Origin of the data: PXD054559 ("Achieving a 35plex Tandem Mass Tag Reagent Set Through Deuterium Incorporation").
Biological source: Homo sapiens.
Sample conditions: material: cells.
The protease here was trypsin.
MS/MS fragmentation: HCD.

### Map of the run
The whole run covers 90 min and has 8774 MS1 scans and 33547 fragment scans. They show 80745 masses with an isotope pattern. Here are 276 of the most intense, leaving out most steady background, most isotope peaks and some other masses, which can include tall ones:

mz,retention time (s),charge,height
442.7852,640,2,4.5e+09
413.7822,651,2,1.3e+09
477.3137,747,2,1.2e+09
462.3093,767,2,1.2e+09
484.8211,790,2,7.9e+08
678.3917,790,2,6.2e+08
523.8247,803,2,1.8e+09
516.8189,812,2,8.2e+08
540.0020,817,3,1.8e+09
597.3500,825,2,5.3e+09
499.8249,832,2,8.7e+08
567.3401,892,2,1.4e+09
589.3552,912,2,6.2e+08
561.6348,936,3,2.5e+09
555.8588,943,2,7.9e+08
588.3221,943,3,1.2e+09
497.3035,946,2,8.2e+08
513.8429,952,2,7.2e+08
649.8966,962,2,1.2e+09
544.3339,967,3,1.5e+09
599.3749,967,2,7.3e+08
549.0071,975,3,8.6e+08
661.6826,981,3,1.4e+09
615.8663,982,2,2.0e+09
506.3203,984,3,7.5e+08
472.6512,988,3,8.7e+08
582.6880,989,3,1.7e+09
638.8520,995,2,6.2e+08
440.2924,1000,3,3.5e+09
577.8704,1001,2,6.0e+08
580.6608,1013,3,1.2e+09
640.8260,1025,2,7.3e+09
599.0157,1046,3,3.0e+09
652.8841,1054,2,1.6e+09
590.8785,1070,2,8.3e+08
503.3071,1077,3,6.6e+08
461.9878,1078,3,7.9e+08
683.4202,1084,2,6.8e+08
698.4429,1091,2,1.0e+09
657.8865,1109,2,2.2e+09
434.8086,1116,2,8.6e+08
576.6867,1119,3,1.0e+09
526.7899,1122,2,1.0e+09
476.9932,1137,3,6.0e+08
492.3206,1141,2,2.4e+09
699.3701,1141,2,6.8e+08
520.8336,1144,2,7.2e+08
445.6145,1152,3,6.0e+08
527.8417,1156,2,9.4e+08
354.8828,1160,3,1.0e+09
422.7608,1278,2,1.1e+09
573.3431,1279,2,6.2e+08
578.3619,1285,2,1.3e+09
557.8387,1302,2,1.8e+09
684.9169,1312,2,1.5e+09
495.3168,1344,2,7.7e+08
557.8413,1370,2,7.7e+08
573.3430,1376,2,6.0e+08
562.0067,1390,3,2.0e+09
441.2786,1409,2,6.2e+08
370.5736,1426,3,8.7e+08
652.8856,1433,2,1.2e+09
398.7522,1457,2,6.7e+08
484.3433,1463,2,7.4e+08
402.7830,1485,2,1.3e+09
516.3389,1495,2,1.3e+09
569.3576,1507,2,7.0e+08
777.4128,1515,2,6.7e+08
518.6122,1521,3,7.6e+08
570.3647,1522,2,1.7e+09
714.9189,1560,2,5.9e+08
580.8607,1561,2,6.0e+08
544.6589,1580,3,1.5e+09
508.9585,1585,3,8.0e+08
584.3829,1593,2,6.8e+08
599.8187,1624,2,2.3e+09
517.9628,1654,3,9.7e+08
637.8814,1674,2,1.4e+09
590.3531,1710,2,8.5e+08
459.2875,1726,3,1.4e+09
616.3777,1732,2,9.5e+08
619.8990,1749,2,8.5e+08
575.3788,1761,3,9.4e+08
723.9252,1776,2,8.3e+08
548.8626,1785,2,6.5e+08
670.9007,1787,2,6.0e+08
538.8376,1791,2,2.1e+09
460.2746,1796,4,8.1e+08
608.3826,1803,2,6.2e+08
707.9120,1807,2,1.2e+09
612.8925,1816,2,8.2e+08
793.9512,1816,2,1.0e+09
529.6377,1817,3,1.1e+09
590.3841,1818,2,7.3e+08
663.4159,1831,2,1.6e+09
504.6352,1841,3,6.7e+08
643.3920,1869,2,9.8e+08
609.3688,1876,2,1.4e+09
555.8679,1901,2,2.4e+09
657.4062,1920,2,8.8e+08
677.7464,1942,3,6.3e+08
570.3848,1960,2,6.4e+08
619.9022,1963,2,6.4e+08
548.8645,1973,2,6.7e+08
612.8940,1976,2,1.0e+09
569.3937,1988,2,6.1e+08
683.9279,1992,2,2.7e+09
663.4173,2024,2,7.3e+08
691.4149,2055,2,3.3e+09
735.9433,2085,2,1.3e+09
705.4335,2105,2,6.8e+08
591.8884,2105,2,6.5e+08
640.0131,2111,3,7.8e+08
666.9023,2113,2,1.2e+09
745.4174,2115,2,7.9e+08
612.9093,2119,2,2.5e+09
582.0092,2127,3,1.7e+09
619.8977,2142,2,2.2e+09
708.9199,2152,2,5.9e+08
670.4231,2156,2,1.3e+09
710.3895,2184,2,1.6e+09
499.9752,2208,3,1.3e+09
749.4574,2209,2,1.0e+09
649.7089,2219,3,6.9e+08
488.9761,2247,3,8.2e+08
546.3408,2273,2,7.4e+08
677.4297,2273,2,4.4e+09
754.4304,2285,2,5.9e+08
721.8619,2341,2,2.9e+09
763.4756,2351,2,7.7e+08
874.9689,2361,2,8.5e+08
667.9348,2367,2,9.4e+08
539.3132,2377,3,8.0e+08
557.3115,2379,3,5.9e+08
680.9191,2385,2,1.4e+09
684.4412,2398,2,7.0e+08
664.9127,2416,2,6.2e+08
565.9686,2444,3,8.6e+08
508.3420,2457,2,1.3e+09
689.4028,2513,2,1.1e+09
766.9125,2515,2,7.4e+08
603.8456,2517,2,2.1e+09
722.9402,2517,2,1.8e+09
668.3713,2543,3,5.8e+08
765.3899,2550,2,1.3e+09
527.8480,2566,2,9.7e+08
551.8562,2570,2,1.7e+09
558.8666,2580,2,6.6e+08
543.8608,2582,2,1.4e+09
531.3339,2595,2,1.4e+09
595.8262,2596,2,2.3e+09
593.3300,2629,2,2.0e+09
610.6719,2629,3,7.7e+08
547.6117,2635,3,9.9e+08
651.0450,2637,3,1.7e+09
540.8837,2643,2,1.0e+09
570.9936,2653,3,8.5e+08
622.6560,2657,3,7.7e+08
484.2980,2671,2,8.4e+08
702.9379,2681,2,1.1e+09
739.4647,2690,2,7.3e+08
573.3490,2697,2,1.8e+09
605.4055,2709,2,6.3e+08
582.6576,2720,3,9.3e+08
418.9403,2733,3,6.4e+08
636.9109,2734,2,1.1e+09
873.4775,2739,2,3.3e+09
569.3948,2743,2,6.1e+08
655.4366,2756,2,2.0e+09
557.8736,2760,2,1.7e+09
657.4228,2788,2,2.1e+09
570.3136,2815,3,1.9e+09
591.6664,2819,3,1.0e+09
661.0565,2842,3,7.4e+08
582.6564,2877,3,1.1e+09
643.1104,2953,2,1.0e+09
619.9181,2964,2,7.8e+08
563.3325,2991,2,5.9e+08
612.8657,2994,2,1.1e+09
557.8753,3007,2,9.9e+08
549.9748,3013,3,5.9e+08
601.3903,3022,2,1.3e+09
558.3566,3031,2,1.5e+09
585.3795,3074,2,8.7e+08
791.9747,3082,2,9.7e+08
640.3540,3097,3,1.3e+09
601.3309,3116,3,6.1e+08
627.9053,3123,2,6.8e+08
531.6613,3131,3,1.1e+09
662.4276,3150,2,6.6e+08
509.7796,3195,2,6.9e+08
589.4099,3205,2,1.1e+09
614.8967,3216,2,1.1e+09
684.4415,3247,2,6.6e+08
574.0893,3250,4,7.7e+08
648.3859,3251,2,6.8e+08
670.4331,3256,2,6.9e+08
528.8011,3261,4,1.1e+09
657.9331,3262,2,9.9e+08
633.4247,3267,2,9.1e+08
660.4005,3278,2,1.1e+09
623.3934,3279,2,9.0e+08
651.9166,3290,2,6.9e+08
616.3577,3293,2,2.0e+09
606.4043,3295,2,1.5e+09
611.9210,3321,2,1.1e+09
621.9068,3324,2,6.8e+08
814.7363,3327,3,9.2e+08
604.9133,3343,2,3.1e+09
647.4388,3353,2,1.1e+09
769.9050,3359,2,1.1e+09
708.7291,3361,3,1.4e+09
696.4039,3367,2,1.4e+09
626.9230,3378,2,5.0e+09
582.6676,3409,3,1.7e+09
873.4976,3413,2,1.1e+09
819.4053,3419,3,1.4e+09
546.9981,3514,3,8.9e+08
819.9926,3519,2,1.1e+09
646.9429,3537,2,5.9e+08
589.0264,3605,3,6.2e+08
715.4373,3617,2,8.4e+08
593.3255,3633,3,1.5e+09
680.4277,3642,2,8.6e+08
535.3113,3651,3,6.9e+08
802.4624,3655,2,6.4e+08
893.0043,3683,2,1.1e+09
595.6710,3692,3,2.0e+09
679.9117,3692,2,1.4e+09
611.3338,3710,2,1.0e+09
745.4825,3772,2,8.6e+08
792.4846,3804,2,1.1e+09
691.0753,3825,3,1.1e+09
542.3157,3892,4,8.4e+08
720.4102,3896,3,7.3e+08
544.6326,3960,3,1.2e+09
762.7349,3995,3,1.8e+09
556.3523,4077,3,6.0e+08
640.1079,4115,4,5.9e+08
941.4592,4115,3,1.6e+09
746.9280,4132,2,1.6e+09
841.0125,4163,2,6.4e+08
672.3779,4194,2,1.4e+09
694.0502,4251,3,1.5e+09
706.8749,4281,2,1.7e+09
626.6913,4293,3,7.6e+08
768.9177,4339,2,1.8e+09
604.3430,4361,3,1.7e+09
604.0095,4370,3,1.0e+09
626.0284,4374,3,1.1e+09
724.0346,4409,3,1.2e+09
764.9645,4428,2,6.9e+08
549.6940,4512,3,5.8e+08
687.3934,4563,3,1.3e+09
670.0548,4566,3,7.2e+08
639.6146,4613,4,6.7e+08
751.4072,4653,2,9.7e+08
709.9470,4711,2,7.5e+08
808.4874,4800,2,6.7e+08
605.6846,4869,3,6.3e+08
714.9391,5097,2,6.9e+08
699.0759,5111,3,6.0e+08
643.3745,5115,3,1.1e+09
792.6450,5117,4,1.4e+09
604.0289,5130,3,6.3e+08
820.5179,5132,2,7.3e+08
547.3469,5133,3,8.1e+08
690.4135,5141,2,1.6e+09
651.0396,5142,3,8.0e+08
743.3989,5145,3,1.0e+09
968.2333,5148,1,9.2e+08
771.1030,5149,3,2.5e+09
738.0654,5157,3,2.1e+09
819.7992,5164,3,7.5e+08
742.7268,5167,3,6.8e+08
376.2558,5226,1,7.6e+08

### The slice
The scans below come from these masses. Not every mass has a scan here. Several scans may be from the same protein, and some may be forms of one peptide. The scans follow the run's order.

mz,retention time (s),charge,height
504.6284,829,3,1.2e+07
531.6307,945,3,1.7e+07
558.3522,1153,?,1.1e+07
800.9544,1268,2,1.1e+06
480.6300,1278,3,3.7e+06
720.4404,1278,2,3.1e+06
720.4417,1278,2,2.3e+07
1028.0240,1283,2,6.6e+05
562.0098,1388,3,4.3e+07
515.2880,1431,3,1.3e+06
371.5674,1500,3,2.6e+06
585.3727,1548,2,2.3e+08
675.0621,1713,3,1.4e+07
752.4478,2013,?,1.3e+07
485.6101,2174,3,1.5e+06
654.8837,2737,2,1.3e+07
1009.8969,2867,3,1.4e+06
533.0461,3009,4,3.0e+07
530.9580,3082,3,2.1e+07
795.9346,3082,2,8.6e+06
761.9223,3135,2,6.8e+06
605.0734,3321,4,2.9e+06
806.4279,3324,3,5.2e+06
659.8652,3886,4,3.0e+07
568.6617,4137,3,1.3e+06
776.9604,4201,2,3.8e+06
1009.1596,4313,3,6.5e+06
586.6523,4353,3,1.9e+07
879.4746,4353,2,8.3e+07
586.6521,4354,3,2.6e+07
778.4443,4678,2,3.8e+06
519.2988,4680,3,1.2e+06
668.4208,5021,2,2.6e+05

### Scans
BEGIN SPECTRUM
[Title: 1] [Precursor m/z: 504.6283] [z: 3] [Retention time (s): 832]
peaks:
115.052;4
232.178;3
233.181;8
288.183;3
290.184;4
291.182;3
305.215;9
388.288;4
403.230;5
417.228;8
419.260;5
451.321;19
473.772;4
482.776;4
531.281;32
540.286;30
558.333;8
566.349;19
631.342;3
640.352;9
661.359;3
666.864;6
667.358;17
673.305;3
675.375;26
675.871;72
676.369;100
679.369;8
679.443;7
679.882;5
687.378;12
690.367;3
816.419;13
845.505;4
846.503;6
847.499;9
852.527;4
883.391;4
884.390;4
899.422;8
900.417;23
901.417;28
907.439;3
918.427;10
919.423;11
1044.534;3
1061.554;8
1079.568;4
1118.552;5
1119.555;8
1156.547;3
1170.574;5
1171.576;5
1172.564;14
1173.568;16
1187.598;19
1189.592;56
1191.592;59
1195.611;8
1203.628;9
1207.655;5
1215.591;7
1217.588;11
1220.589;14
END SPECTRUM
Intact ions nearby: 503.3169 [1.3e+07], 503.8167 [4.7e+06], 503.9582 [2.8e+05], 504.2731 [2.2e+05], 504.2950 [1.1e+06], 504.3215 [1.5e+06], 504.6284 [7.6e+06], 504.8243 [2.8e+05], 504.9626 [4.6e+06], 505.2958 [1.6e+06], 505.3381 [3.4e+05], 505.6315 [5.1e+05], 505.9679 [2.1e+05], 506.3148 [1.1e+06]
Best candidate: (tmtpro)-NREELDK(tmtpro) (prob. 99%)
Source protein: Keratin, type I cytoskeletal 18 (KRT18, P05783) (or a close relative)
Ions assigned: 451.321 -> y1+, 566.349 -> y2+, 679.443 -> y3+, 419.260 -> b1+, 288.183 -> b2++, 417.228 -> b4++, 473.772 -> b5++, 1061.554 -> b6+, 531.281 -> b6++, 558.333 -> b2-NH3+, 687.378 -> b3-NH3+, 816.419 -> b4-NH3+, 1044.534 -> b6-NH3+, 305.215 -> intact tag

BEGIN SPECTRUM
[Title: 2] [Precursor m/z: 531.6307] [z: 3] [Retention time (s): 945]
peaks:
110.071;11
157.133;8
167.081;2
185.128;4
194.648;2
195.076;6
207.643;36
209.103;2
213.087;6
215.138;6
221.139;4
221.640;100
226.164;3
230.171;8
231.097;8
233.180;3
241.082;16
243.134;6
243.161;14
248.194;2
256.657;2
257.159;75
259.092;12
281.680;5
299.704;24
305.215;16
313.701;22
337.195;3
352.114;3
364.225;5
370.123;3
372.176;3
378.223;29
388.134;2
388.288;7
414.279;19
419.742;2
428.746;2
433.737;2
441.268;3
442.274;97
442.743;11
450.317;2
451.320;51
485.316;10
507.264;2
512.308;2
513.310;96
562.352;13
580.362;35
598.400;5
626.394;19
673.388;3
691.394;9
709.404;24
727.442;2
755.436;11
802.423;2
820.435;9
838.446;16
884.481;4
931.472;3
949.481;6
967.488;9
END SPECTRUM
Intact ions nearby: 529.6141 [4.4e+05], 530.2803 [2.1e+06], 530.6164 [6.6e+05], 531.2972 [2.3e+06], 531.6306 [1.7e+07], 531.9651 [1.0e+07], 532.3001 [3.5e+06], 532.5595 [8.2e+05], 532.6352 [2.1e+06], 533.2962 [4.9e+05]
Best candidate: (tmtpro)-HALEEEEK(tmtpro) (prob. 99%)
Source protein: DNA polymerase epsilon catalytic subunit A (POLE, Q07864)
Ions assigned: 451.320 -> y1+, 226.164 -> y1++, 580.362 -> y2+, 709.404 -> y3+, 838.446 -> y4+, 967.488 -> y5+, 442.274 -> b1+, 221.640 -> b1++, 513.310 -> b2+, 257.159 -> b2++, 626.394 -> b3+, 313.701 -> b3++, 755.436 -> b4+, 378.223 -> b4++, 884.481 -> b5+, 442.743 -> b5++, 507.264 -> b6++, 562.352 -> y2-H2O+, 281.680 -> y2-H2O++, 691.394 -> y3-H2O+, 820.435 -> y4-H2O+, 949.481 -> y5-H2O+, 433.737 -> b5-H2O++, 414.279 -> a1+, 485.316 -> a2+, 598.400 -> a3+, 727.442 -> a4+, 157.133 -> int. AL-CO, 185.128 -> int. AL, 215.138 -> int. LE-CO, 231.097 -> int. EE-CO, 241.082 -> int. EE-H2O, 243.134 -> int. LE, 259.092 -> int. EE, 370.123 -> int. EEE-H2O, 372.176 -> int. LEE, 388.134 -> int. EEE, 110.071 -> imm(H), 305.215 -> intact tag

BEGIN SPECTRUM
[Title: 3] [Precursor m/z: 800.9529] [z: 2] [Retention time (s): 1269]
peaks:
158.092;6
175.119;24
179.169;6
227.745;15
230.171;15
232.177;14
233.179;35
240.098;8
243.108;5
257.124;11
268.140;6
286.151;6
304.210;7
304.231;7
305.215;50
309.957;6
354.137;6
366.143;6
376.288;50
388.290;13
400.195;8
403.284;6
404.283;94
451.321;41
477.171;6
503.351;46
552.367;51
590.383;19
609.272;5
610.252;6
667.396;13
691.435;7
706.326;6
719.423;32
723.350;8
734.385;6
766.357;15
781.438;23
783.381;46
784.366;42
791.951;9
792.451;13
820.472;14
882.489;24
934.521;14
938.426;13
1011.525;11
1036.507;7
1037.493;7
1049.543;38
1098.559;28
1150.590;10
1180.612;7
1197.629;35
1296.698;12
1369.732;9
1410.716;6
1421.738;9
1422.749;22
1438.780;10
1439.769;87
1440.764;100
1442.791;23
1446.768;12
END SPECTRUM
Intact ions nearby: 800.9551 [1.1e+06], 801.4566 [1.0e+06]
Best candidate: (tmtpro)-VVSETNDTK(tmtpro) (prob. 99%)
Source protein: Keratin, type I cytoskeletal 18 (KRT18, P05783) (or a close relative)
Ions assigned: 451.321 -> y1+, 552.367 -> y2+, 667.396 -> y3+, 781.438 -> y4+, 882.489 -> y5+, 1011.525 -> y6+, 1098.559 -> y7+, 1197.629 -> y8+, 404.283 -> b1+, 503.351 -> b2+, 590.383 -> b3+, 719.423 -> b4+, 820.472 -> b5+, 934.521 -> b6+, 1049.543 -> b7+, 1150.590 -> b8+, 1180.612 -> y8-NH3+, 376.288 -> a1+, 691.435 -> a4+, 791.951 -> p-H2O++, 305.215 -> intact tag, 792.451 -> p-H2O++ isotope

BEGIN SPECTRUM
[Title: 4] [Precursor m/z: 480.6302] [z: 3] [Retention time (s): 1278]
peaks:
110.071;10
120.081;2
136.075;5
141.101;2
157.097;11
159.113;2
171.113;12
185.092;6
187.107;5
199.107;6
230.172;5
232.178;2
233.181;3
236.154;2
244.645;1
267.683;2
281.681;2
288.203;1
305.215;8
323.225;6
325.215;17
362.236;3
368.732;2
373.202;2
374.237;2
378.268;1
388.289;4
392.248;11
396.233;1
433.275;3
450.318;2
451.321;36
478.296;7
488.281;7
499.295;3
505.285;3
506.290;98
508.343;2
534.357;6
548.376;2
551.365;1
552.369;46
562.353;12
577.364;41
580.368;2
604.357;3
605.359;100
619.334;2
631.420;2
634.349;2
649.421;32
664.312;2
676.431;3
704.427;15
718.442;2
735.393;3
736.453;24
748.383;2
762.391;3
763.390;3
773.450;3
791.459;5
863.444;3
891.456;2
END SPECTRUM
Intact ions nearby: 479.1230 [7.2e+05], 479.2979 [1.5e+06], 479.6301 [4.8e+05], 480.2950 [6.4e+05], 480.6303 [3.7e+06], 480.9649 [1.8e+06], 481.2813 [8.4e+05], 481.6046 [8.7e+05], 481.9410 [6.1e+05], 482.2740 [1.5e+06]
Best candidate: (tmtpro)-SNVVSPTK(tmtpro) (prob. 99%)
Source protein: La-related protein 4 (LARP4, Q71RC2)
Ions assigned: 451.321 -> y1+, 552.369 -> y2+, 649.421 -> y3+, 325.215 -> y3++, 736.453 -> y4+, 368.732 -> y4++, 392.248 -> b1+, 506.290 -> b2+, 605.359 -> b3+, 704.427 -> b4+, 791.459 -> b5+, 534.357 -> y2-H2O+, 267.683 -> y2-H2O++, 718.442 -> y4-H2O+, 488.281 -> b2-H2O+, 773.450 -> b5-H2O+, 478.296 -> a2+, 577.364 -> a3+, 676.431 -> a4+, 157.097 -> int. SP-CO, 159.113 -> int. VS-CO, 171.113 -> int. PT-CO, 185.092 -> int. SP, 187.107 -> int. VS, 199.107 -> int. PT, 305.215 -> intact tag

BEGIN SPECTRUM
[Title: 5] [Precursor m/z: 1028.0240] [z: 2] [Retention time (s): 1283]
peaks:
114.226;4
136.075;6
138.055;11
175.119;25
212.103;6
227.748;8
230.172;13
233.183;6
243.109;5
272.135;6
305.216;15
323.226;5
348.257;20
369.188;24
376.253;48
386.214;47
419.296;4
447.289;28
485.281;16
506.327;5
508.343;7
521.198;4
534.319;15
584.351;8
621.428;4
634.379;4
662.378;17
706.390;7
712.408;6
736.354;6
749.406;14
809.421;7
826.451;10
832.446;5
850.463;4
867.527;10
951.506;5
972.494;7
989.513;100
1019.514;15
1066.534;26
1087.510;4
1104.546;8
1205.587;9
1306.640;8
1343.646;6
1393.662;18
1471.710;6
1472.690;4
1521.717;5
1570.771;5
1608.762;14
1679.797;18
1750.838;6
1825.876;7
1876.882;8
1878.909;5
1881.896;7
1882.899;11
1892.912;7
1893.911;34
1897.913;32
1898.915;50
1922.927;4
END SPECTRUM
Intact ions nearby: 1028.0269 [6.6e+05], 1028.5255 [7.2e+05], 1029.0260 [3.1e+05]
Best candidate: (tmtpro)-AASQSTTDYNQVVPNR (prob. 99%)
Source protein: Rho GTPase-activating protein 21 (ARHGAP21, Q5T5U3)
Ions assigned: 175.119 -> y1+, 386.214 -> y3+, 485.281 -> y4+, 584.351 -> y5+, 712.408 -> y6+, 826.451 -> y7+, 989.513 -> y8+, 1104.546 -> y9+, 1205.587 -> y10+, 1306.640 -> y11+, 1393.662 -> y12+, 1521.717 -> y13+, 1608.762 -> y14+, 1679.797 -> y15+, 376.253 -> b1+, 447.289 -> b2+, 534.319 -> b3+, 662.378 -> b4+, 749.406 -> b5+, 850.463 -> b6+, 951.506 -> b7+, 1066.534 -> b8+, 1343.646 -> b10+, 1471.710 -> b11+, 1570.771 -> b12+, 272.135 -> y2-NH3+, 369.188 -> y3-NH3+, 809.421 -> y7-NH3+, 972.494 -> y8-NH3+, 1087.510 -> y9-NH3+, 832.446 -> b6-H2O+, 348.257 -> a1+, 419.296 -> a2+, 506.327 -> a3+, 634.379 -> a4+, 1019.514 -> p-NH3++, 212.103 -> int. PN, 243.109 -> int. NQ, 521.198 -> int. DYNQ, 136.075 -> imm(Y), 305.216 -> intact tag

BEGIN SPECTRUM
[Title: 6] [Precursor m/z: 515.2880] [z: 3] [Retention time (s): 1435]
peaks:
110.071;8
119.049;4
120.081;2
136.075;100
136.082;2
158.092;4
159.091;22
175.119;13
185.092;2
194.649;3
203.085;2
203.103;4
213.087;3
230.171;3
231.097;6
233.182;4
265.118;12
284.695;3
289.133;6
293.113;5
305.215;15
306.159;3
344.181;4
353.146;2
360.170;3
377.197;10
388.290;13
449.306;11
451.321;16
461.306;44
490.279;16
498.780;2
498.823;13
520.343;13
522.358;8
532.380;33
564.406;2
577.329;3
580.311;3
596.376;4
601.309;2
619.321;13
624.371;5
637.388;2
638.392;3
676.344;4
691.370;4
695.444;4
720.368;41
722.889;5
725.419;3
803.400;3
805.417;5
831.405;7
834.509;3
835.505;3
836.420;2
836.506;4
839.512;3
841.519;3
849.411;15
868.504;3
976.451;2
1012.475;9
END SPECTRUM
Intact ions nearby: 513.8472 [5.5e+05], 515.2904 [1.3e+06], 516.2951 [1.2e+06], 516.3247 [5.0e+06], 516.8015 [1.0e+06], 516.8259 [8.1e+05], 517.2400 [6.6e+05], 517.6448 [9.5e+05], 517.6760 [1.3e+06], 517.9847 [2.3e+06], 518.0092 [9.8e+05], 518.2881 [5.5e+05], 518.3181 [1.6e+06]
Best candidate: VK(tmtpro)YETELAMR (prob. 99%)
Source protein: Keratin, type I cytoskeletal 18 (KRT18, P05783) (or a close relative)
Ions assigned: 175.119 -> y1+, 306.159 -> y2+, 377.197 -> y3+, 490.279 -> y4+, 619.321 -> y5+, 720.368 -> y6+, 849.411 -> y7+, 1012.475 -> y8+, 722.889 -> y9++, 532.380 -> b2+, 695.444 -> b3+, 158.092 -> y1-NH3+, 289.133 -> y2-NH3+, 360.170 -> y3-NH3+, 601.309 -> y5-H2O+, 831.405 -> y7-H2O+, 203.085 -> int. AM, 203.103 -> int. ET-CO, 213.087 -> int. ET-H2O, 231.097 -> int. ET, 265.118 -> int. YE-CO, 293.113 -> int. YE, 344.181 -> int. TEL, 596.376 -> int. K(tmtpro)Y, 725.419 -> int. K(tmtpro)YE, 136.075 -> imm(Y), 305.215 -> intact tag

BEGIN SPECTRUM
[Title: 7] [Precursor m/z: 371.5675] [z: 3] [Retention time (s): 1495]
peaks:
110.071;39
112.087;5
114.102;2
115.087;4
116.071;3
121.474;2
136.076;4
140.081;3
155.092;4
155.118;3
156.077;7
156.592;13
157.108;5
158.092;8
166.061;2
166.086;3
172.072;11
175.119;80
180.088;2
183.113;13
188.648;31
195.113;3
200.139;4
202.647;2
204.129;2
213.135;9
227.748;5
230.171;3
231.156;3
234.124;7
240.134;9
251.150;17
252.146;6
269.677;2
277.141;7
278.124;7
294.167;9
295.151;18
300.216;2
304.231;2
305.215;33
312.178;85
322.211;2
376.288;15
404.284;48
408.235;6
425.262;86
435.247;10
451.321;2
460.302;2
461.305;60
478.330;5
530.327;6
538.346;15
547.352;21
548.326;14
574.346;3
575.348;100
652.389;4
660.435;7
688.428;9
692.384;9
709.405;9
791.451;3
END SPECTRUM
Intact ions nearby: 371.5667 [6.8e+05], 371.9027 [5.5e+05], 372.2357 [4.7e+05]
Best candidate: (tmtpro)-VGNILHR (prob. 99%)
Source protein: WD repeat-containing protein 62 (WDR62, O43379)
Ions assigned: 175.119 -> y1+, 312.178 -> y2+, 156.592 -> y2++, 425.262 -> y3+, 213.135 -> y3++, 538.346 -> y4+, 269.677 -> y4++, 652.389 -> y5+, 709.405 -> y6+, 404.284 -> b1+, 461.305 -> b2+, 575.348 -> b3+, 688.428 -> b4+, 157.108 -> y1-H2O+, 158.092 -> y1-NH3+, 294.167 -> y2-H2O+, 295.151 -> y2-NH3+, 408.235 -> y3-NH3+, 692.384 -> y6-NH3+, 376.288 -> a1+, 547.352 -> a3+, 660.435 -> a4+, 172.072 -> int. GN, 251.150 -> int. LH, 110.071 -> imm(H), 112.087 -> imm(R-NH3), 305.215 -> intact tag

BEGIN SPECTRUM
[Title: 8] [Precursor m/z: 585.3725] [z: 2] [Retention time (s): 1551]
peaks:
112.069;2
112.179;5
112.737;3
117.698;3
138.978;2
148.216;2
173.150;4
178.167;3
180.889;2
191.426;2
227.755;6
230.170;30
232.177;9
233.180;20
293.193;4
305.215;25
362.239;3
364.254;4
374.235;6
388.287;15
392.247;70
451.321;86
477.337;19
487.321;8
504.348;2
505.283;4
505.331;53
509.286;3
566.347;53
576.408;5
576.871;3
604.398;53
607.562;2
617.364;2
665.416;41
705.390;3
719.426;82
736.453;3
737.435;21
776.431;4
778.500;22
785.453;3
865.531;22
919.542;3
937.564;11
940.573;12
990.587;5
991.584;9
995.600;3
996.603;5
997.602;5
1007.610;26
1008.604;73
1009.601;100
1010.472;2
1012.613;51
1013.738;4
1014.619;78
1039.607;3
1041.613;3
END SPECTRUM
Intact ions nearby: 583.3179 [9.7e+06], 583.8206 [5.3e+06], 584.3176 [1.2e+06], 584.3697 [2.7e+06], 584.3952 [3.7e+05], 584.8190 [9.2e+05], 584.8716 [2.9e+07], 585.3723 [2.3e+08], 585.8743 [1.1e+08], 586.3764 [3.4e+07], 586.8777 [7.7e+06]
Best candidate: not identified

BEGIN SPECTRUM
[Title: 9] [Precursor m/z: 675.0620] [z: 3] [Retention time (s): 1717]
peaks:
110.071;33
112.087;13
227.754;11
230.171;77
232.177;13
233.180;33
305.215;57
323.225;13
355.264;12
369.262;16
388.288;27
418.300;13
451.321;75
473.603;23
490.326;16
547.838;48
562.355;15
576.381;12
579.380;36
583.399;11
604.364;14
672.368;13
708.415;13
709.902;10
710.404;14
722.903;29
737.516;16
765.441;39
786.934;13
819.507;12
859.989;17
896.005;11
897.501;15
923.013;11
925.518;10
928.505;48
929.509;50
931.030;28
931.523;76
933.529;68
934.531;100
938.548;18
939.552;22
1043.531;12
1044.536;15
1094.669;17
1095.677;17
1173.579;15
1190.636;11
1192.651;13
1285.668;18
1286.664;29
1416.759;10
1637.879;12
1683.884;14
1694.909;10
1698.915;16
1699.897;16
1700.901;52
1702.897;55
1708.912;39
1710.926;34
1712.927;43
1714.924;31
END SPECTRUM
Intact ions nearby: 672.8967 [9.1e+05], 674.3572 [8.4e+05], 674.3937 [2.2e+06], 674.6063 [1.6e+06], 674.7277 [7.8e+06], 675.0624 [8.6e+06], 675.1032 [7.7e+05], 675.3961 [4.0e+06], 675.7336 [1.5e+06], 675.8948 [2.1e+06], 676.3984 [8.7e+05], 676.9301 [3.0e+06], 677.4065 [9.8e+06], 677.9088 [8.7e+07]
Best candidate: (tmtpro)-K(tmtpro)LEDYGEQK(tmtpro) at M+1 (prob. 99%)
Source protein: DNA polymerase epsilon catalytic subunit A (POLE, Q07864)
Ions assigned: 451.321 -> y1+, 579.380 -> y2+, 708.415 -> y3+, 765.441 -> y4+, 928.505 -> y5+, 1043.531 -> y6+, 1285.668 -> y8+, 737.516 -> b1+, 369.262 -> b1++, 490.326 -> b3++, 1094.669 -> b4+, 547.838 -> b4++, 562.355 -> y2-NH3+, 305.215 -> intact tag, 929.509 -> y5+ isotope, 1044.536 -> y6+ isotope, 1095.677 -> b4+ isotope, 1286.664 -> y8+ isotope

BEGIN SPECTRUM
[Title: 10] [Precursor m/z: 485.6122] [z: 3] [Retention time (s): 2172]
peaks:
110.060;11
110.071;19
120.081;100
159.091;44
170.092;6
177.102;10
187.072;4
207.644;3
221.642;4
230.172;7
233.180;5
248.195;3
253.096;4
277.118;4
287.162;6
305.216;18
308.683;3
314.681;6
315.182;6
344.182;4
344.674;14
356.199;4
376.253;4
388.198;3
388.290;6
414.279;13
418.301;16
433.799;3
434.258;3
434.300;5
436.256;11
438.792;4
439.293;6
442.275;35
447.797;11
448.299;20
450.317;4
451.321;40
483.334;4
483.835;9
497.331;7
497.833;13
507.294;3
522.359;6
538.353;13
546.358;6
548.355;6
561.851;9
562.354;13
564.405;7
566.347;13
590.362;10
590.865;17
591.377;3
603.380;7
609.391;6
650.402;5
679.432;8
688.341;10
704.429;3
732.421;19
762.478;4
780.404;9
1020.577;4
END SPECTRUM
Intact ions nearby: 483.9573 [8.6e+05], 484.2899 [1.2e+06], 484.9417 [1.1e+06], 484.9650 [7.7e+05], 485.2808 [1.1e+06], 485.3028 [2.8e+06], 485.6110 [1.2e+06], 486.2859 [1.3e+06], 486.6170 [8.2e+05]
Best candidate: unassigned

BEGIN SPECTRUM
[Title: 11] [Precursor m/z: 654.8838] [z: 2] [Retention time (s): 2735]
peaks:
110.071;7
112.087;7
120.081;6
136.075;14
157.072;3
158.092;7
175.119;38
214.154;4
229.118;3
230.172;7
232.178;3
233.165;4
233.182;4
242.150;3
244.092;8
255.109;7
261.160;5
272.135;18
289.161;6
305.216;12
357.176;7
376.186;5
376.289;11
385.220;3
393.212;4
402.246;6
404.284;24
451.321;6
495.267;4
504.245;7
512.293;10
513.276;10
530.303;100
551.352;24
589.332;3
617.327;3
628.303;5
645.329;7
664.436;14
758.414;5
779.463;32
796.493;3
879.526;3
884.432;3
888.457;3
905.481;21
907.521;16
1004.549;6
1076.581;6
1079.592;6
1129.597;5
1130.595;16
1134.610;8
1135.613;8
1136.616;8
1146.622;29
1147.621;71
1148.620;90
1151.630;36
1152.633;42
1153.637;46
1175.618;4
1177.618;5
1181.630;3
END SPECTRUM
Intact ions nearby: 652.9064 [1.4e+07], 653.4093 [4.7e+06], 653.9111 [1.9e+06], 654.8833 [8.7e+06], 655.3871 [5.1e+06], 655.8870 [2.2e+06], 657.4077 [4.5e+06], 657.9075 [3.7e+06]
Best candidate: (tmtpro)-VFIDQINR (prob. 99%)
Source protein: Protein O-glucosyltransferase 1 (POGLUT1, Q8NBL1)
Ions assigned: 175.119 -> y1+, 289.161 -> y2+, 402.246 -> y3+, 530.303 -> y4+, 645.329 -> y5+, 758.414 -> y6+, 905.481 -> y7+, 404.284 -> b1+, 551.352 -> b2+, 664.436 -> b3+, 779.463 -> b4+, 907.521 -> b5+, 158.092 -> y1-NH3+, 272.135 -> y2-NH3+, 385.220 -> y3-NH3+, 512.293 -> y4-H2O+, 513.276 -> y4-NH3+, 628.303 -> y5-NH3+, 888.457 -> y7-NH3+, 376.289 -> a1+, 879.526 -> a5+, 214.154 -> int. QI-CO, 229.118 -> int. ID, 233.165 -> int. FI-CO, 242.150 -> int. QI, 244.092 -> int. DQ, 261.160 -> int. FI, 357.176 -> int. IDQ, 376.186 -> int. FID, 504.245 -> int. FIDQ, 112.087 -> imm(R-NH3), 120.081 -> imm(F), 305.216 -> intact tag

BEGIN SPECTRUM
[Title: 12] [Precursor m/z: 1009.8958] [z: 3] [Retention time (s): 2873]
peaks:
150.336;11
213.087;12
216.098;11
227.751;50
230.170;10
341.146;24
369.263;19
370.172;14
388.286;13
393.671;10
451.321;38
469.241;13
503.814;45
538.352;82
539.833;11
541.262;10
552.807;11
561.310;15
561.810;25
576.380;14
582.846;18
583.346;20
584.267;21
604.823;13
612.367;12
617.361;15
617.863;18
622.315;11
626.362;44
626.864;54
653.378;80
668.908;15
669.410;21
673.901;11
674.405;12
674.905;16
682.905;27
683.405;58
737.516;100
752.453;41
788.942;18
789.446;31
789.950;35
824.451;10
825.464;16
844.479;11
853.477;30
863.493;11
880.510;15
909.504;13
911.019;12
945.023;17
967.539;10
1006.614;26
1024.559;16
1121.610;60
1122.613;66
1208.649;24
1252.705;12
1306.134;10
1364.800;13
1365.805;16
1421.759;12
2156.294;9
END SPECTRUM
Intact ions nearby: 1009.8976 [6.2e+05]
Best candidate: (tmtpro)-K(tmtpro)PGDASSLPDAGLSPGSQVDSK(tmtpro) at M+2 (prob. 99%)
Source protein: Unconventional myosin-IXb (MYO9B, Q13459)
Ions assigned: 451.321 -> y1+, 538.352 -> y2+, 653.378 -> y3+, 752.453 -> y4+, 880.510 -> y5+, 967.539 -> y6+, 1024.559 -> y7+, 1121.610 -> y8+, 561.310 -> y8++, 1208.649 -> y9+, 604.823 -> y9++, 737.516 -> b1+, 369.263 -> b1++, 1006.614 -> b4+, 503.814 -> b4++, 582.846 -> b6++, 626.362 -> b7++, 1364.800 -> b8+, 682.905 -> b8++, 788.942 -> b10++, 824.451 -> b11++, 909.504 -> b13++, 617.361 -> b7-H2O++, 673.901 -> b8-H2O++, 213.087 -> int. PD, 216.098 -> int. SQ, 341.146 -> int. PGDA, 370.172 -> int. PGSQ, 469.241 -> int. PGSQV, 541.262 -> int. PDAGLS, 584.267 -> int. PGSQVD, 561.810 -> y8++ isotope, 583.346 -> b6++ isotope, 617.863 -> b7-H2O++ isotope, 626.864 -> b7++ isotope, 674.405 -> b8-H2O++ isotope, 674.905 -> b8-H2O++ 2nd isotope, 683.405 -> b8++ isotope, 789.446 -> b10++ isotope, 789.950 -> b10++ 2nd isotope, 1122.613 -> y8+ isotope, 1365.805 -> b8+ isotope

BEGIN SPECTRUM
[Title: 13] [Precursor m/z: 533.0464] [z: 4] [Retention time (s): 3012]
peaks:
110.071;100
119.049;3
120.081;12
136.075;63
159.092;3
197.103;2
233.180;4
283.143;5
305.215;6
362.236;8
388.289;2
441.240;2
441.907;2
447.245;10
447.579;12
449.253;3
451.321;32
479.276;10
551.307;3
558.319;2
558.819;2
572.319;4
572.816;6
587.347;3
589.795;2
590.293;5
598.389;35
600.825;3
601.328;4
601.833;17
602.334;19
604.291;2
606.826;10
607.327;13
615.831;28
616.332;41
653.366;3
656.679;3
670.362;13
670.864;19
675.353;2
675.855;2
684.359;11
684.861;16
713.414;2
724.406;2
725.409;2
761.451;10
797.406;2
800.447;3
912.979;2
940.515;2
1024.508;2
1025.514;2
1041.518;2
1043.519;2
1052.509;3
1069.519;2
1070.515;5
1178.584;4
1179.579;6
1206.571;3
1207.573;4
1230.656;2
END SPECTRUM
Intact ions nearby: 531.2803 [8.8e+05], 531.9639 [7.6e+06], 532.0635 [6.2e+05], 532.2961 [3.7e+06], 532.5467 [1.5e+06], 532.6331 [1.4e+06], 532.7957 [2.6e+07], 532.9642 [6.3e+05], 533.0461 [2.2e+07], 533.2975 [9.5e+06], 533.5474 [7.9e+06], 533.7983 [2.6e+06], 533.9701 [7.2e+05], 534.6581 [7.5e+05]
Best candidate: (tmtpro)-GPQVRDWSHYFK(tmtpro) at M+1 (prob. 99%)
Source protein: Keratin, type I cytoskeletal 18 (KRT18, P05783) (or a close relative)
Ions assigned: 451.321 -> y1+, 598.389 -> y2+, 761.451 -> y3+, 362.236 -> b1+, 587.347 -> b3+, 479.276 -> b6++, 572.319 -> b7++, 1230.656 -> b8+, 615.831 -> b8++, 684.359 -> b9++, 940.515 -> b6-NH3+, 606.826 -> b8-H2O++, 675.353 -> b9-H2O++, 110.071 -> imm(H), 120.081 -> imm(F), 136.075 -> imm(Y), 159.092 -> imm(W), 305.215 -> intact tag, 572.816 -> b7++ isotope, 607.327 -> b8-H2O++ isotope, 616.332 -> b8++ isotope, 675.855 -> b9-H2O++ isotope, 684.861 -> b9++ isotope

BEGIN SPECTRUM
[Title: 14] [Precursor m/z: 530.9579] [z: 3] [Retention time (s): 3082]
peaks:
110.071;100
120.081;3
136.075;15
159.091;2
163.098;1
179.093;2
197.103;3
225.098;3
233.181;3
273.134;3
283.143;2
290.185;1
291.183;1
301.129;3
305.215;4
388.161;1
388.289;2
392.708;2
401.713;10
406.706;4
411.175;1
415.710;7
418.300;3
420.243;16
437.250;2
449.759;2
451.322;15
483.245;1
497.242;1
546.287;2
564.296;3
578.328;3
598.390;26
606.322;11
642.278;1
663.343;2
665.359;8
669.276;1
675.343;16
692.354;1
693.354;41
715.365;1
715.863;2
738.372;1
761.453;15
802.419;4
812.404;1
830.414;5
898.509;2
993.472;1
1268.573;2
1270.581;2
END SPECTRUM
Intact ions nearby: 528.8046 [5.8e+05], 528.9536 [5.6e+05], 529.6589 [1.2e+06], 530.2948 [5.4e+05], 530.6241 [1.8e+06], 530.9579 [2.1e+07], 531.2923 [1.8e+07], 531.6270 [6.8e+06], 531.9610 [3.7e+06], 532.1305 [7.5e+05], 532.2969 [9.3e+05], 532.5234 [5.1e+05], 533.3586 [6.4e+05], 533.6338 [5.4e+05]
Best candidate: (tmtpro)-DWSHYFK(tmtpro) (prob. 99%)
Source protein: Keratin, type I cytoskeletal 18 (KRT18, P05783) (or a close relative)
Ions assigned: 451.322 -> y1+, 598.390 -> y2+, 761.453 -> y3+, 898.509 -> y4+, 449.759 -> y4++, 420.243 -> b1+, 606.322 -> b2+, 693.354 -> b3+, 830.414 -> b4+, 415.710 -> b4++, 993.472 -> b5+, 497.242 -> b5++, 291.183 -> y2-NH3++, 675.343 -> b3-H2O+, 812.404 -> b4-H2O+, 406.706 -> b4-H2O++, 578.328 -> a2+, 665.359 -> a3+, 802.419 -> a4+, 197.103 -> int. SH-CO, 225.098 -> int. SH, 273.134 -> int. HY-CO, 301.129 -> int. HY, 388.161 -> int. SHY, 411.175 -> int. WSH, 110.071 -> imm(H), 120.081 -> imm(F), 136.075 -> imm(Y), 159.091 -> imm(W), 305.215 -> intact tag

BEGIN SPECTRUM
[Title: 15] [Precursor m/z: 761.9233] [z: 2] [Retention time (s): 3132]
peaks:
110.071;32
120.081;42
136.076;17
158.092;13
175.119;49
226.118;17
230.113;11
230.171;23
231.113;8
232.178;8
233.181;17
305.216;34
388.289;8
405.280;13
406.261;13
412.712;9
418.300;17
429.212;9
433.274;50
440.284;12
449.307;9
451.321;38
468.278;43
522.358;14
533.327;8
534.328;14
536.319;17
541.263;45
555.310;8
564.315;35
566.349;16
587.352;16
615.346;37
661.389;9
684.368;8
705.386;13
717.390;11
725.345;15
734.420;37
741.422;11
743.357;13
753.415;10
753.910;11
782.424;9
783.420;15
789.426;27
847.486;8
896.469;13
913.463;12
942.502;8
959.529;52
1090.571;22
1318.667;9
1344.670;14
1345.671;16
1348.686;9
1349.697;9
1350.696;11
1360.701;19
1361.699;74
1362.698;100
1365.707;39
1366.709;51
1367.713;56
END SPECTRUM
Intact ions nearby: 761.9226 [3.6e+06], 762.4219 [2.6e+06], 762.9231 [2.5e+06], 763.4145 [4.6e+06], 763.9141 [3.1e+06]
Best candidate: (tmtpro)-QMPQPTFTLR (prob. 99%)
Source protein: Caspase-8 (CASP8, Q14790)
Ions assigned: 175.119 -> y1+, 536.319 -> y4+, 734.420 -> y6+, 959.529 -> y8+, 1090.571 -> y9+, 433.274 -> b1+, 564.315 -> b2+, 789.426 -> b4+, 158.092 -> y1-NH3+, 717.390 -> y6-NH3+, 942.502 -> y8-NH3+, 405.280 -> a1+, 753.415 -> p-NH3++, 120.081 -> imm(F), 305.216 -> intact tag

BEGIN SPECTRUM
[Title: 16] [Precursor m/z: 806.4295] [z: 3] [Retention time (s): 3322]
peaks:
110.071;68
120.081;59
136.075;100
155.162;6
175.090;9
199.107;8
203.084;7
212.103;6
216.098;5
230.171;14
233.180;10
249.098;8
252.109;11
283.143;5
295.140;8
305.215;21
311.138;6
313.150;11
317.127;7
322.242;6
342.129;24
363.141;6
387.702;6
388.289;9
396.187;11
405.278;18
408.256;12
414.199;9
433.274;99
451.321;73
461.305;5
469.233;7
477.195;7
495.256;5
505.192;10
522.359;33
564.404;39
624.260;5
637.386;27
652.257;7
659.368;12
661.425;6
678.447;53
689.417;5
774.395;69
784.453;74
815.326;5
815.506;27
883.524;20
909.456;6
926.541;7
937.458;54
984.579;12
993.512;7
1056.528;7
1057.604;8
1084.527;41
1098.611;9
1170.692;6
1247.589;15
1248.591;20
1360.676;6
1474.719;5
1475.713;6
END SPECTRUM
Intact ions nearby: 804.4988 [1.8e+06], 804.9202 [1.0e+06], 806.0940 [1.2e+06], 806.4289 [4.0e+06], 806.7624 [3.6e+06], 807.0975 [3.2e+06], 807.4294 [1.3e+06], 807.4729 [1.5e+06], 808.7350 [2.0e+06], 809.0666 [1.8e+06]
Best candidate: (tmtpro)-QPEDYFYLNQHNLK(tmtpro) (prob. 99%)
Source protein: Unconventional myosin-IXb (MYO9B, Q13459)
Ions assigned: 451.321 -> y1+, 564.404 -> y2+, 678.447 -> y3+, 815.506 -> y4+, 408.256 -> y4++, 1057.604 -> y6+, 1170.692 -> y7+, 433.274 -> b1+, 659.368 -> b3+, 774.395 -> b4+, 937.458 -> b5+, 1084.527 -> b6+, 1247.589 -> b7+, 1360.676 -> b8+, 1474.719 -> b9+, 661.425 -> y3-NH3+, 926.541 -> y5-NH3+, 405.278 -> a1+, 1056.528 -> a6+, 252.109 -> int. HN, 283.143 -> int. YF-CO, 311.138 -> int. YF, 342.129 -> int. PED, 505.192 -> int. PEDY, 652.257 -> int. PEDYF, 815.326 -> int. PEDYFY, 110.071 -> imm(H), 120.081 -> imm(F), 136.075 -> imm(Y), 305.215 -> intact tag, 1248.591 -> b7+ isotope, 1475.713 -> b9+ isotope

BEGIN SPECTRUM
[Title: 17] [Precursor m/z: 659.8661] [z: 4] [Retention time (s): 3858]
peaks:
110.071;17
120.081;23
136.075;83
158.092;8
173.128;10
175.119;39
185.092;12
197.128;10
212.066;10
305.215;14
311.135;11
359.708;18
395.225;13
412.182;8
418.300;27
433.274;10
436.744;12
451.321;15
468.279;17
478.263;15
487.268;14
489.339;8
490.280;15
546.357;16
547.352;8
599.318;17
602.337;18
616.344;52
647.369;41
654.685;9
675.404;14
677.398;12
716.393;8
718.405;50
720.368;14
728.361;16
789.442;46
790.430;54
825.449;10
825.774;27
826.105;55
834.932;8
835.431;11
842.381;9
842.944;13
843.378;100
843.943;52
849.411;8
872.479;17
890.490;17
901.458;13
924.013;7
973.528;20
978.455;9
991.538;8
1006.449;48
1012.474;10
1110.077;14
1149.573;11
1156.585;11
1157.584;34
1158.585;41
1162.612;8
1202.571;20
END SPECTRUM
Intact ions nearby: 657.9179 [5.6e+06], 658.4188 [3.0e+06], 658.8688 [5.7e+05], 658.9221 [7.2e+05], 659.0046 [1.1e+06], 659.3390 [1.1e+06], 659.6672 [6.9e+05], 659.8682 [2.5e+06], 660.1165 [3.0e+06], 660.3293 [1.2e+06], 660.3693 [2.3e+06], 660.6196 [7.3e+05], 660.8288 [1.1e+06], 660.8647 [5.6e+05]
Against scan 6, this peptide measures about 1092.59 Da heavier. Recurring here: scan 6's y1+, y4+, y6+, y7+ and y8+.
Best candidate: (tmtpro)-LAADDFRVK(tmtpro)YETELAMR (prob. 99%)
Source protein: Keratin, type I cytoskeletal 18 (KRT18, P05783) (or a close relative)
Ions assigned: 175.119 -> y1+, 490.280 -> y4+, 720.368 -> y6+, 849.411 -> y7+, 1012.474 -> y8+, 924.013 -> y12++, 616.344 -> y12+++, 654.685 -> y13+++, 1110.077 -> y16++, 418.300 -> b1+, 489.339 -> b2+, 675.404 -> b4+, 790.430 -> b5+, 716.393 -> b13+++, 158.092 -> y1-NH3+, 120.081 -> imm(F), 136.075 -> imm(Y), 305.215 -> intact tag

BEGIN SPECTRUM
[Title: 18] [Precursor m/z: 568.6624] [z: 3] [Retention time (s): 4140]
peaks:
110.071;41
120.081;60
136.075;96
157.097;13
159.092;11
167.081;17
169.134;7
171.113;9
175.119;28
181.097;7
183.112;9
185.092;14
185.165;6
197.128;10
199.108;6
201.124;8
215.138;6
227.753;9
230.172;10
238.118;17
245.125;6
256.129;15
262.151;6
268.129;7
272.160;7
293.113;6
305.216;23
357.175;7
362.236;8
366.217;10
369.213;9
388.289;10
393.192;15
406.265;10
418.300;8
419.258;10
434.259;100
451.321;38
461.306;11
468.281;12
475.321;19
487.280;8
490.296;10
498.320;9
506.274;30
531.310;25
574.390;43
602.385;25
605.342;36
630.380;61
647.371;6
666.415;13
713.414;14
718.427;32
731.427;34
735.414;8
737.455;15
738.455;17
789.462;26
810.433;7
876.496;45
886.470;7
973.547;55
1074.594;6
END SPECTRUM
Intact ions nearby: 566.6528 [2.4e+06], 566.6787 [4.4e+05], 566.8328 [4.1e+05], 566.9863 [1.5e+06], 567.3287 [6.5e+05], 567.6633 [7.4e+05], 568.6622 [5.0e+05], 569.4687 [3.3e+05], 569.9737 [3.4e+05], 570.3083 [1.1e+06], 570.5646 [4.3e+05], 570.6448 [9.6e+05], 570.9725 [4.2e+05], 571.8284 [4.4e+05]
Best candidate: (tmtpro)-EPVTPSALVLMSR (prob. 99%)
Source protein: Aurora kinase B (AURKB, Q96GD4)
Ions assigned: 175.119 -> y1+, 262.151 -> y2+, 393.192 -> y3+, 506.274 -> y4+, 605.342 -> y5+, 718.427 -> y6+, 789.462 -> y7+, 876.496 -> y8+, 973.547 -> y9+, 487.280 -> y9++, 1074.594 -> y10+, 434.259 -> b1+, 531.310 -> b2+, 630.380 -> b3+, 731.427 -> b4+, 245.125 -> y2-NH3+, 713.414 -> b4-H2O+, 406.265 -> a1+, 602.385 -> a3+, 157.097 -> int. PS-CO, 167.081 -> int. PS-H2O, 169.134 -> int. PV-CO, 171.113 -> int. TP-CO, 181.097 -> int. TP-H2O, 183.112 -> int. VT-H2O, 185.092 -> int. PS, 197.128 -> int. PV, 199.108 -> int. TP, 201.124 -> int. VT, 238.118 -> int. PSA-H2O, 256.129 -> int. PSA, 272.160 -> int. SAL, 357.175 -> int. TPSA, 369.213 -> int. PSAL, 468.281 -> int. PSALV, 305.216 -> intact tag

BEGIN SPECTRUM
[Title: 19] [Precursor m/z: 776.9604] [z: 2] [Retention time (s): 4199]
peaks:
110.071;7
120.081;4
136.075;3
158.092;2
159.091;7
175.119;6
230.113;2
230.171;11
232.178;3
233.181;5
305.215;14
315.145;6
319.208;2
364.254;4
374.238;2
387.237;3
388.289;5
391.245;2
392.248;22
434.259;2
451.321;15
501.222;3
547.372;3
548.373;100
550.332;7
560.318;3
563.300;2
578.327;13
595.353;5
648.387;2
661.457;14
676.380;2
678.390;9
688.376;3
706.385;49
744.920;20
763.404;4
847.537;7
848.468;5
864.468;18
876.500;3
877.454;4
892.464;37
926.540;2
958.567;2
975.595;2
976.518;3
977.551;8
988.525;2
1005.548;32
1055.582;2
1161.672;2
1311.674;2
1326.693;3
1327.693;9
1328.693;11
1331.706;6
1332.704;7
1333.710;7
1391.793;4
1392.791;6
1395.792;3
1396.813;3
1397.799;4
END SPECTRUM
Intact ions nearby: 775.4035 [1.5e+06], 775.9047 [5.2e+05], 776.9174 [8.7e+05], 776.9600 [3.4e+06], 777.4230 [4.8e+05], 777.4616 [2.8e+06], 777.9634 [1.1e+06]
Best candidate: (tmtpro)-SWQWLPK(tmtpro) (prob. 99%)
Source protein: Isoform 2 of Bromodomain-containing protein 1 (BRD1, O95696-2) (or a close relative)
Ions assigned: 451.321 -> y1+, 548.373 -> y2+, 661.457 -> y3+, 847.537 -> y4+, 975.595 -> y5+, 1161.672 -> y6+, 392.248 -> b1+, 578.327 -> b2+, 706.385 -> b3+, 892.464 -> b4+, 1005.548 -> b5+, 958.567 -> y5-NH3+, 560.318 -> b2-H2O+, 688.376 -> b3-H2O+, 988.525 -> b5-NH3+, 364.254 -> a1+, 550.332 -> a2+, 678.390 -> a3+, 864.468 -> a4+, 977.551 -> a5+, 315.145 -> int. WQ, 501.222 -> int. WQW, 159.091 -> imm(W), 305.215 -> intact tag

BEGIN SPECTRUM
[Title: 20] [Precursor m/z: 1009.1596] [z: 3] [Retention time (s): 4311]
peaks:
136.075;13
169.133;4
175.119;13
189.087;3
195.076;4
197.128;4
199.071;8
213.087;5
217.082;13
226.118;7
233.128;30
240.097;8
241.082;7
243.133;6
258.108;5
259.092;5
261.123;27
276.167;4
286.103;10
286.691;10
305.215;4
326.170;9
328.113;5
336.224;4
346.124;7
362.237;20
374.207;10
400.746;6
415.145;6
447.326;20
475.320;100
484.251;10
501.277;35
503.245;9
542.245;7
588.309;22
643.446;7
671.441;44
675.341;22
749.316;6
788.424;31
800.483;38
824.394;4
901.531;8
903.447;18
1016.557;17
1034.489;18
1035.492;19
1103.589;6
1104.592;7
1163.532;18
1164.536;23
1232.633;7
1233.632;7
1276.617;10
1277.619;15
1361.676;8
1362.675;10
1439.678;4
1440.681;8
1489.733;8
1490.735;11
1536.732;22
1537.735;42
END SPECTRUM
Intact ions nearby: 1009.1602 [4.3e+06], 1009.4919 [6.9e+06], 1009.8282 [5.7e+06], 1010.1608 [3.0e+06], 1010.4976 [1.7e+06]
Best candidate: (tmtpro)-GIPVETDSEEQPYLEMDLSSPQTR (prob. 99%)
Source protein: Caspase-8 (CASP8, Q14790)
Ions assigned: 175.119 -> y1+, 276.167 -> y2+, 501.277 -> y4+, 588.309 -> y5+, 675.341 -> y6+, 788.424 -> y7+, 903.447 -> y8+, 1034.489 -> y9+, 1163.532 -> y10+, 1276.617 -> y11+, 1439.678 -> y12+, 1536.732 -> y13+, 362.237 -> b1+, 475.320 -> b2+, 671.441 -> b4+, 800.483 -> b5+, 901.531 -> b6+, 1016.557 -> b7+, 1103.589 -> b8+, 1232.633 -> b9+, 1361.676 -> b10+, 1489.733 -> b11+, 484.251 -> y4-NH3+, 824.394 -> y14-NH3++, 447.326 -> a2+, 643.446 -> a4+, 169.133 -> int. PV-CO, 189.087 -> int. TD-CO, 197.128 -> int. PV, 199.071 -> int. TD-H2O, 217.082 -> int. TD, 226.118 -> int. QP, 233.128 -> int. PY-CO, 240.097 -> int. EQ-H2O, 241.082 -> int. EE-H2O, 243.133 -> int. LE, 258.108 -> int. EQ, 259.092 -> int. EE, 261.123 -> int. PY, 326.170 -> int. PVE, 328.113 -> int. ETD-H2O, 346.124 -> int. ETD, 374.207 -> int. PYL, 503.245 -> int. PYLE, 542.245 -> int. PVETD, 749.316 -> int. PYLEMD, 136.075 -> imm(Y), 305.215 -> intact tag, 1035.492 -> y9+ isotope, 1104.592 -> b8+ isotope, 1164.536 -> y10+ isotope, 1233.632 -> b9+ isotope, 1362.675 -> b10+ isotope, 1490.735 -> b11+ isotope

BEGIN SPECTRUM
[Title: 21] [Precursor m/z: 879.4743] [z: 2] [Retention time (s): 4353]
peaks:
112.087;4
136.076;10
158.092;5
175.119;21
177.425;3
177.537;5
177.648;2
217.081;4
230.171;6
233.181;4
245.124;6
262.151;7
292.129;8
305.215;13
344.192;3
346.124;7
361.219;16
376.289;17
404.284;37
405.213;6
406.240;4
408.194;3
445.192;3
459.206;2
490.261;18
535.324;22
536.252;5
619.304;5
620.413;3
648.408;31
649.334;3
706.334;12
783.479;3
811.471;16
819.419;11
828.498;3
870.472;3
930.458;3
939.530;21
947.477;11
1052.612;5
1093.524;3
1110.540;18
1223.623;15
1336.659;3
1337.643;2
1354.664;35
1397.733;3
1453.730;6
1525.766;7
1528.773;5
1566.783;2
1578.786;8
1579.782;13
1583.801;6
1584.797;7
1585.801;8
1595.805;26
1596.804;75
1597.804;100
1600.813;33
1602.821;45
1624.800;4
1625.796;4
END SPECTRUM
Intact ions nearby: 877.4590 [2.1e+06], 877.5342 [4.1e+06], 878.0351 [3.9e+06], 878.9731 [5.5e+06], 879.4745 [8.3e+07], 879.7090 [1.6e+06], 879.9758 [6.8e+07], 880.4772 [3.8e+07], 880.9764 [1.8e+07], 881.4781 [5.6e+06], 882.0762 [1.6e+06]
Best candidate: (tmtpro)-VMLYQISEEVSR (prob. 99%)
Source protein: Caspase-8 (CASP8, Q14790)
Ions assigned: 175.119 -> y1+, 262.151 -> y2+, 361.219 -> y3+, 490.261 -> y4+, 619.304 -> y5+, 706.334 -> y6+, 819.419 -> y7+, 947.477 -> y8+, 1110.540 -> y9+, 1223.623 -> y10+, 1354.664 -> y11+, 404.284 -> b1+, 535.324 -> b2+, 648.408 -> b3+, 811.471 -> b4+, 939.530 -> b5+, 1052.612 -> b6+, 1397.733 -> b9+, 158.092 -> y1-NH3+, 245.124 -> y2-NH3+, 344.192 -> y3-NH3+, 930.458 -> y8-NH3+, 1093.524 -> y9-NH3+, 1336.659 -> y11-H2O+, 1337.643 -> y11-NH3+, 376.289 -> a1+, 620.413 -> a3+, 783.479 -> a4+, 870.472 -> p-H2O++, 217.081 -> int. SE, 292.129 -> int. YQ, 346.124 -> int. SEE, 405.213 -> int. LYQ, 408.194 -> int. MLY, 445.192 -> int. SEEV, 459.206 -> int. ISEE, 536.252 -> int. MLYQ, 112.087 -> imm(R-NH3), 136.076 -> imm(Y), 305.215 -> intact tag

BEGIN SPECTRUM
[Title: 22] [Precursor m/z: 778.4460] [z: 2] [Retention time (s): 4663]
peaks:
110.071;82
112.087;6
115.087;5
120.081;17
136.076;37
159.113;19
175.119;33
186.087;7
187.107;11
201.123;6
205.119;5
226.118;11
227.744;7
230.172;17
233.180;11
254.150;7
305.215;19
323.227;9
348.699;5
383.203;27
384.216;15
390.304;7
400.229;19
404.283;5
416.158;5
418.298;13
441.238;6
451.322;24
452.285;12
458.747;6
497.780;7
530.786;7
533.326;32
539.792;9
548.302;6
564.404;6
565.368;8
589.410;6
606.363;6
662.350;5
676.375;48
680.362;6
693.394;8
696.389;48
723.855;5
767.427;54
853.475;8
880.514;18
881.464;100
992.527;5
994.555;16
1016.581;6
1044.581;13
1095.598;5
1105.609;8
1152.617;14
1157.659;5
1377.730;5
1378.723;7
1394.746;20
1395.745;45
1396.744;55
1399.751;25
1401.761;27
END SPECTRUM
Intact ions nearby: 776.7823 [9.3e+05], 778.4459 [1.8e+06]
Best candidate: (tmtpro)-FLSLDYIPQR (prob. 98%)
Source protein: Caspase-8 (CASP8, Q14790)
Ions assigned: 175.119 -> y1+, 400.229 -> y3+, 676.375 -> y5+, 452.285 -> b1+, 565.368 -> b2+, 880.514 -> b5+, 383.203 -> y3-NH3+, 112.087 -> imm(R-NH3), 120.081 -> imm(F), 136.076 -> imm(Y), 305.215 -> intact tag

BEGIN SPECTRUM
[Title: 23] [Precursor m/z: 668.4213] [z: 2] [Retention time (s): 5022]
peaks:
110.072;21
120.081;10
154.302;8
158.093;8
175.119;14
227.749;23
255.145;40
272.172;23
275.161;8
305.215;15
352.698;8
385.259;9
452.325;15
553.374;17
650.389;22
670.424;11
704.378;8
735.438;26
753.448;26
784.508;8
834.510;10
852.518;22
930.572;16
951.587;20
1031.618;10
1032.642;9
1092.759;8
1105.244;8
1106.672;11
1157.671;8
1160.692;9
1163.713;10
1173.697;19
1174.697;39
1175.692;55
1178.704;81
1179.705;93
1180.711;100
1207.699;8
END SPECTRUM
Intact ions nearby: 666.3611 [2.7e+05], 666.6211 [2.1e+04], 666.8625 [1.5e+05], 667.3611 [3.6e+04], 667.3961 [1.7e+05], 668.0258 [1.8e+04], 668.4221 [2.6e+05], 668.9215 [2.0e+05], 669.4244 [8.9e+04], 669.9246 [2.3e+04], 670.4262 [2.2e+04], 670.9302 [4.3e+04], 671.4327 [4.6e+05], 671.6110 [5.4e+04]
Best candidate: (tmtpro)-TFLSVVLPR (prob. 99%)
Source protein: Isoform 2 of Bromodomain-containing protein 1 (BRD1, O95696-2)
Ions assigned: 175.119 -> y1+, 272.172 -> y2+, 385.259 -> y3+, 670.424 -> y6+, 930.572 -> y8+, 753.448 -> b4+, 852.518 -> b5+, 951.587 -> b6+, 158.093 -> y1-NH3+, 255.145 -> y2-NH3+, 735.438 -> b4-H2O+, 834.510 -> b5-H2O+, 120.081 -> imm(F), 305.215 -> intact tag

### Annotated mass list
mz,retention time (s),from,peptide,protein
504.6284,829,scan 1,(tmtpro)-NREELDK(tmtpro),KRT18 (or a close relative)
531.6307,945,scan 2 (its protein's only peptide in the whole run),(tmtpro)-HALEEEEK(tmtpro),POLE (rests on one peptide)
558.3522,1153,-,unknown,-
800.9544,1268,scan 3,(tmtpro)-VVSETNDTK(tmtpro),KRT18 (or a close relative)
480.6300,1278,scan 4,(tmtpro)-SNVVSPTK(tmtpro),LARP4
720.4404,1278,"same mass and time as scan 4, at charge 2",(tmtpro)-SNVVSPTK(tmtpro),LARP4
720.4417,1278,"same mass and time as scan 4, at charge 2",(tmtpro)-SNVVSPTK(tmtpro),LARP4
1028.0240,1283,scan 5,(tmtpro)-AASQSTTDYNQVVPNR,ARHGAP21
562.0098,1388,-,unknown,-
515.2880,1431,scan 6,VK(tmtpro)YETELAMR,KRT18 (or a close relative)
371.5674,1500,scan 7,(tmtpro)-VGNILHR,WDR62
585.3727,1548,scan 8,unknown,-
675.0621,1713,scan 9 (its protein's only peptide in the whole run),(tmtpro)-K(tmtpro)LEDYGEQK(tmtpro) at M+1,POLE (rests on one peptide)
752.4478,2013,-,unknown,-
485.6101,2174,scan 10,unknown,-
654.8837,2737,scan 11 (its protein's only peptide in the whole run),(tmtpro)-VFIDQINR,POGLUT1 (rests on one peptide)
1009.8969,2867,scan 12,(tmtpro)-K(tmtpro)PGDASSLPDAGLSPGSQVDSK(tmtpro) at M+2,MYO9B
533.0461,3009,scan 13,(tmtpro)-GPQVRDWSHYFK(tmtpro) at M+1,KRT18 (or a close relative)
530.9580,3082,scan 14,(tmtpro)-DWSHYFK(tmtpro),KRT18 (or a close relative)
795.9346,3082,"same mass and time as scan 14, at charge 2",(tmtpro)-DWSHYFK(tmtpro),KRT18 (or a close relative)
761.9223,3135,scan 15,(tmtpro)-QMPQPTFTLR,CASP8
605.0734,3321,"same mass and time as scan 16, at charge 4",(tmtpro)-QPEDYFYLNQHNLK(tmtpro),MYO9B
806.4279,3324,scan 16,(tmtpro)-QPEDYFYLNQHNLK(tmtpro),MYO9B
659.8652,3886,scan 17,(tmtpro)-LAADDFRVK(tmtpro)YETELAMR,KRT18 (or a close relative)
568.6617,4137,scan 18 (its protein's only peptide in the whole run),(tmtpro)-EPVTPSALVLMSR,AURKB (rests on one peptide)
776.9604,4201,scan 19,(tmtpro)-SWQWLPK(tmtpro),BRD1 (or a close relative)
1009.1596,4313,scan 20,(tmtpro)-GIPVETDSEEQPYLEMDLSSPQTR,CASP8
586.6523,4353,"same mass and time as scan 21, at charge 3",(tmtpro)-VMLYQISEEVSR,CASP8
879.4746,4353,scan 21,(tmtpro)-VMLYQISEEVSR,CASP8
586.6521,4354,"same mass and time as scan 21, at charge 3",(tmtpro)-VMLYQISEEVSR,CASP8
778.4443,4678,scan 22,(tmtpro)-FLSLDYIPQR,CASP8
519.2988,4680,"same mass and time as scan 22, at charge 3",(tmtpro)-FLSLDYIPQR,CASP8
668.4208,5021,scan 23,(tmtpro)-TFLSVVLPR,BRD1

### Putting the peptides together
- Scans 1, 3, 6, 13, 14 and 17: 6 peptides of Keratin, type I cytoskeletal 18 (KRT18, P05783). These scans cover residues 120-131, 159-175, 263-269 and 418-426 of its 430 residues. 1 of the peptides could also come from a close relative.
- Scans 2 and 9: 2 peptides of DNA polymerase epsilon catalytic subunit A (POLE, Q07864). These scans cover residues 580-587 and 1042-1050 of its 2286 residues.
- Scans 12 and 16: 2 peptides of Unconventional myosin-IXb (MYO9B, Q13459). These scans cover residues 357-370 and 1392-1413 of its 2157 residues.
- Scans 15, 20, 21 and 22: 4 peptides of Caspase-8 (CASP8, Q14790). These scans cover residues 24-33, 103-114, 368-391 and 462-471 of its 479 residues.
- Scans 19 and 23: 2 peptides of Isoform 2 of Bromodomain-containing protein 1 (BRD1, O95696-2). These scans cover residues 913-921 and 1128-1134 of its 1189 residues. 1 of the peptides could also come from a close relative.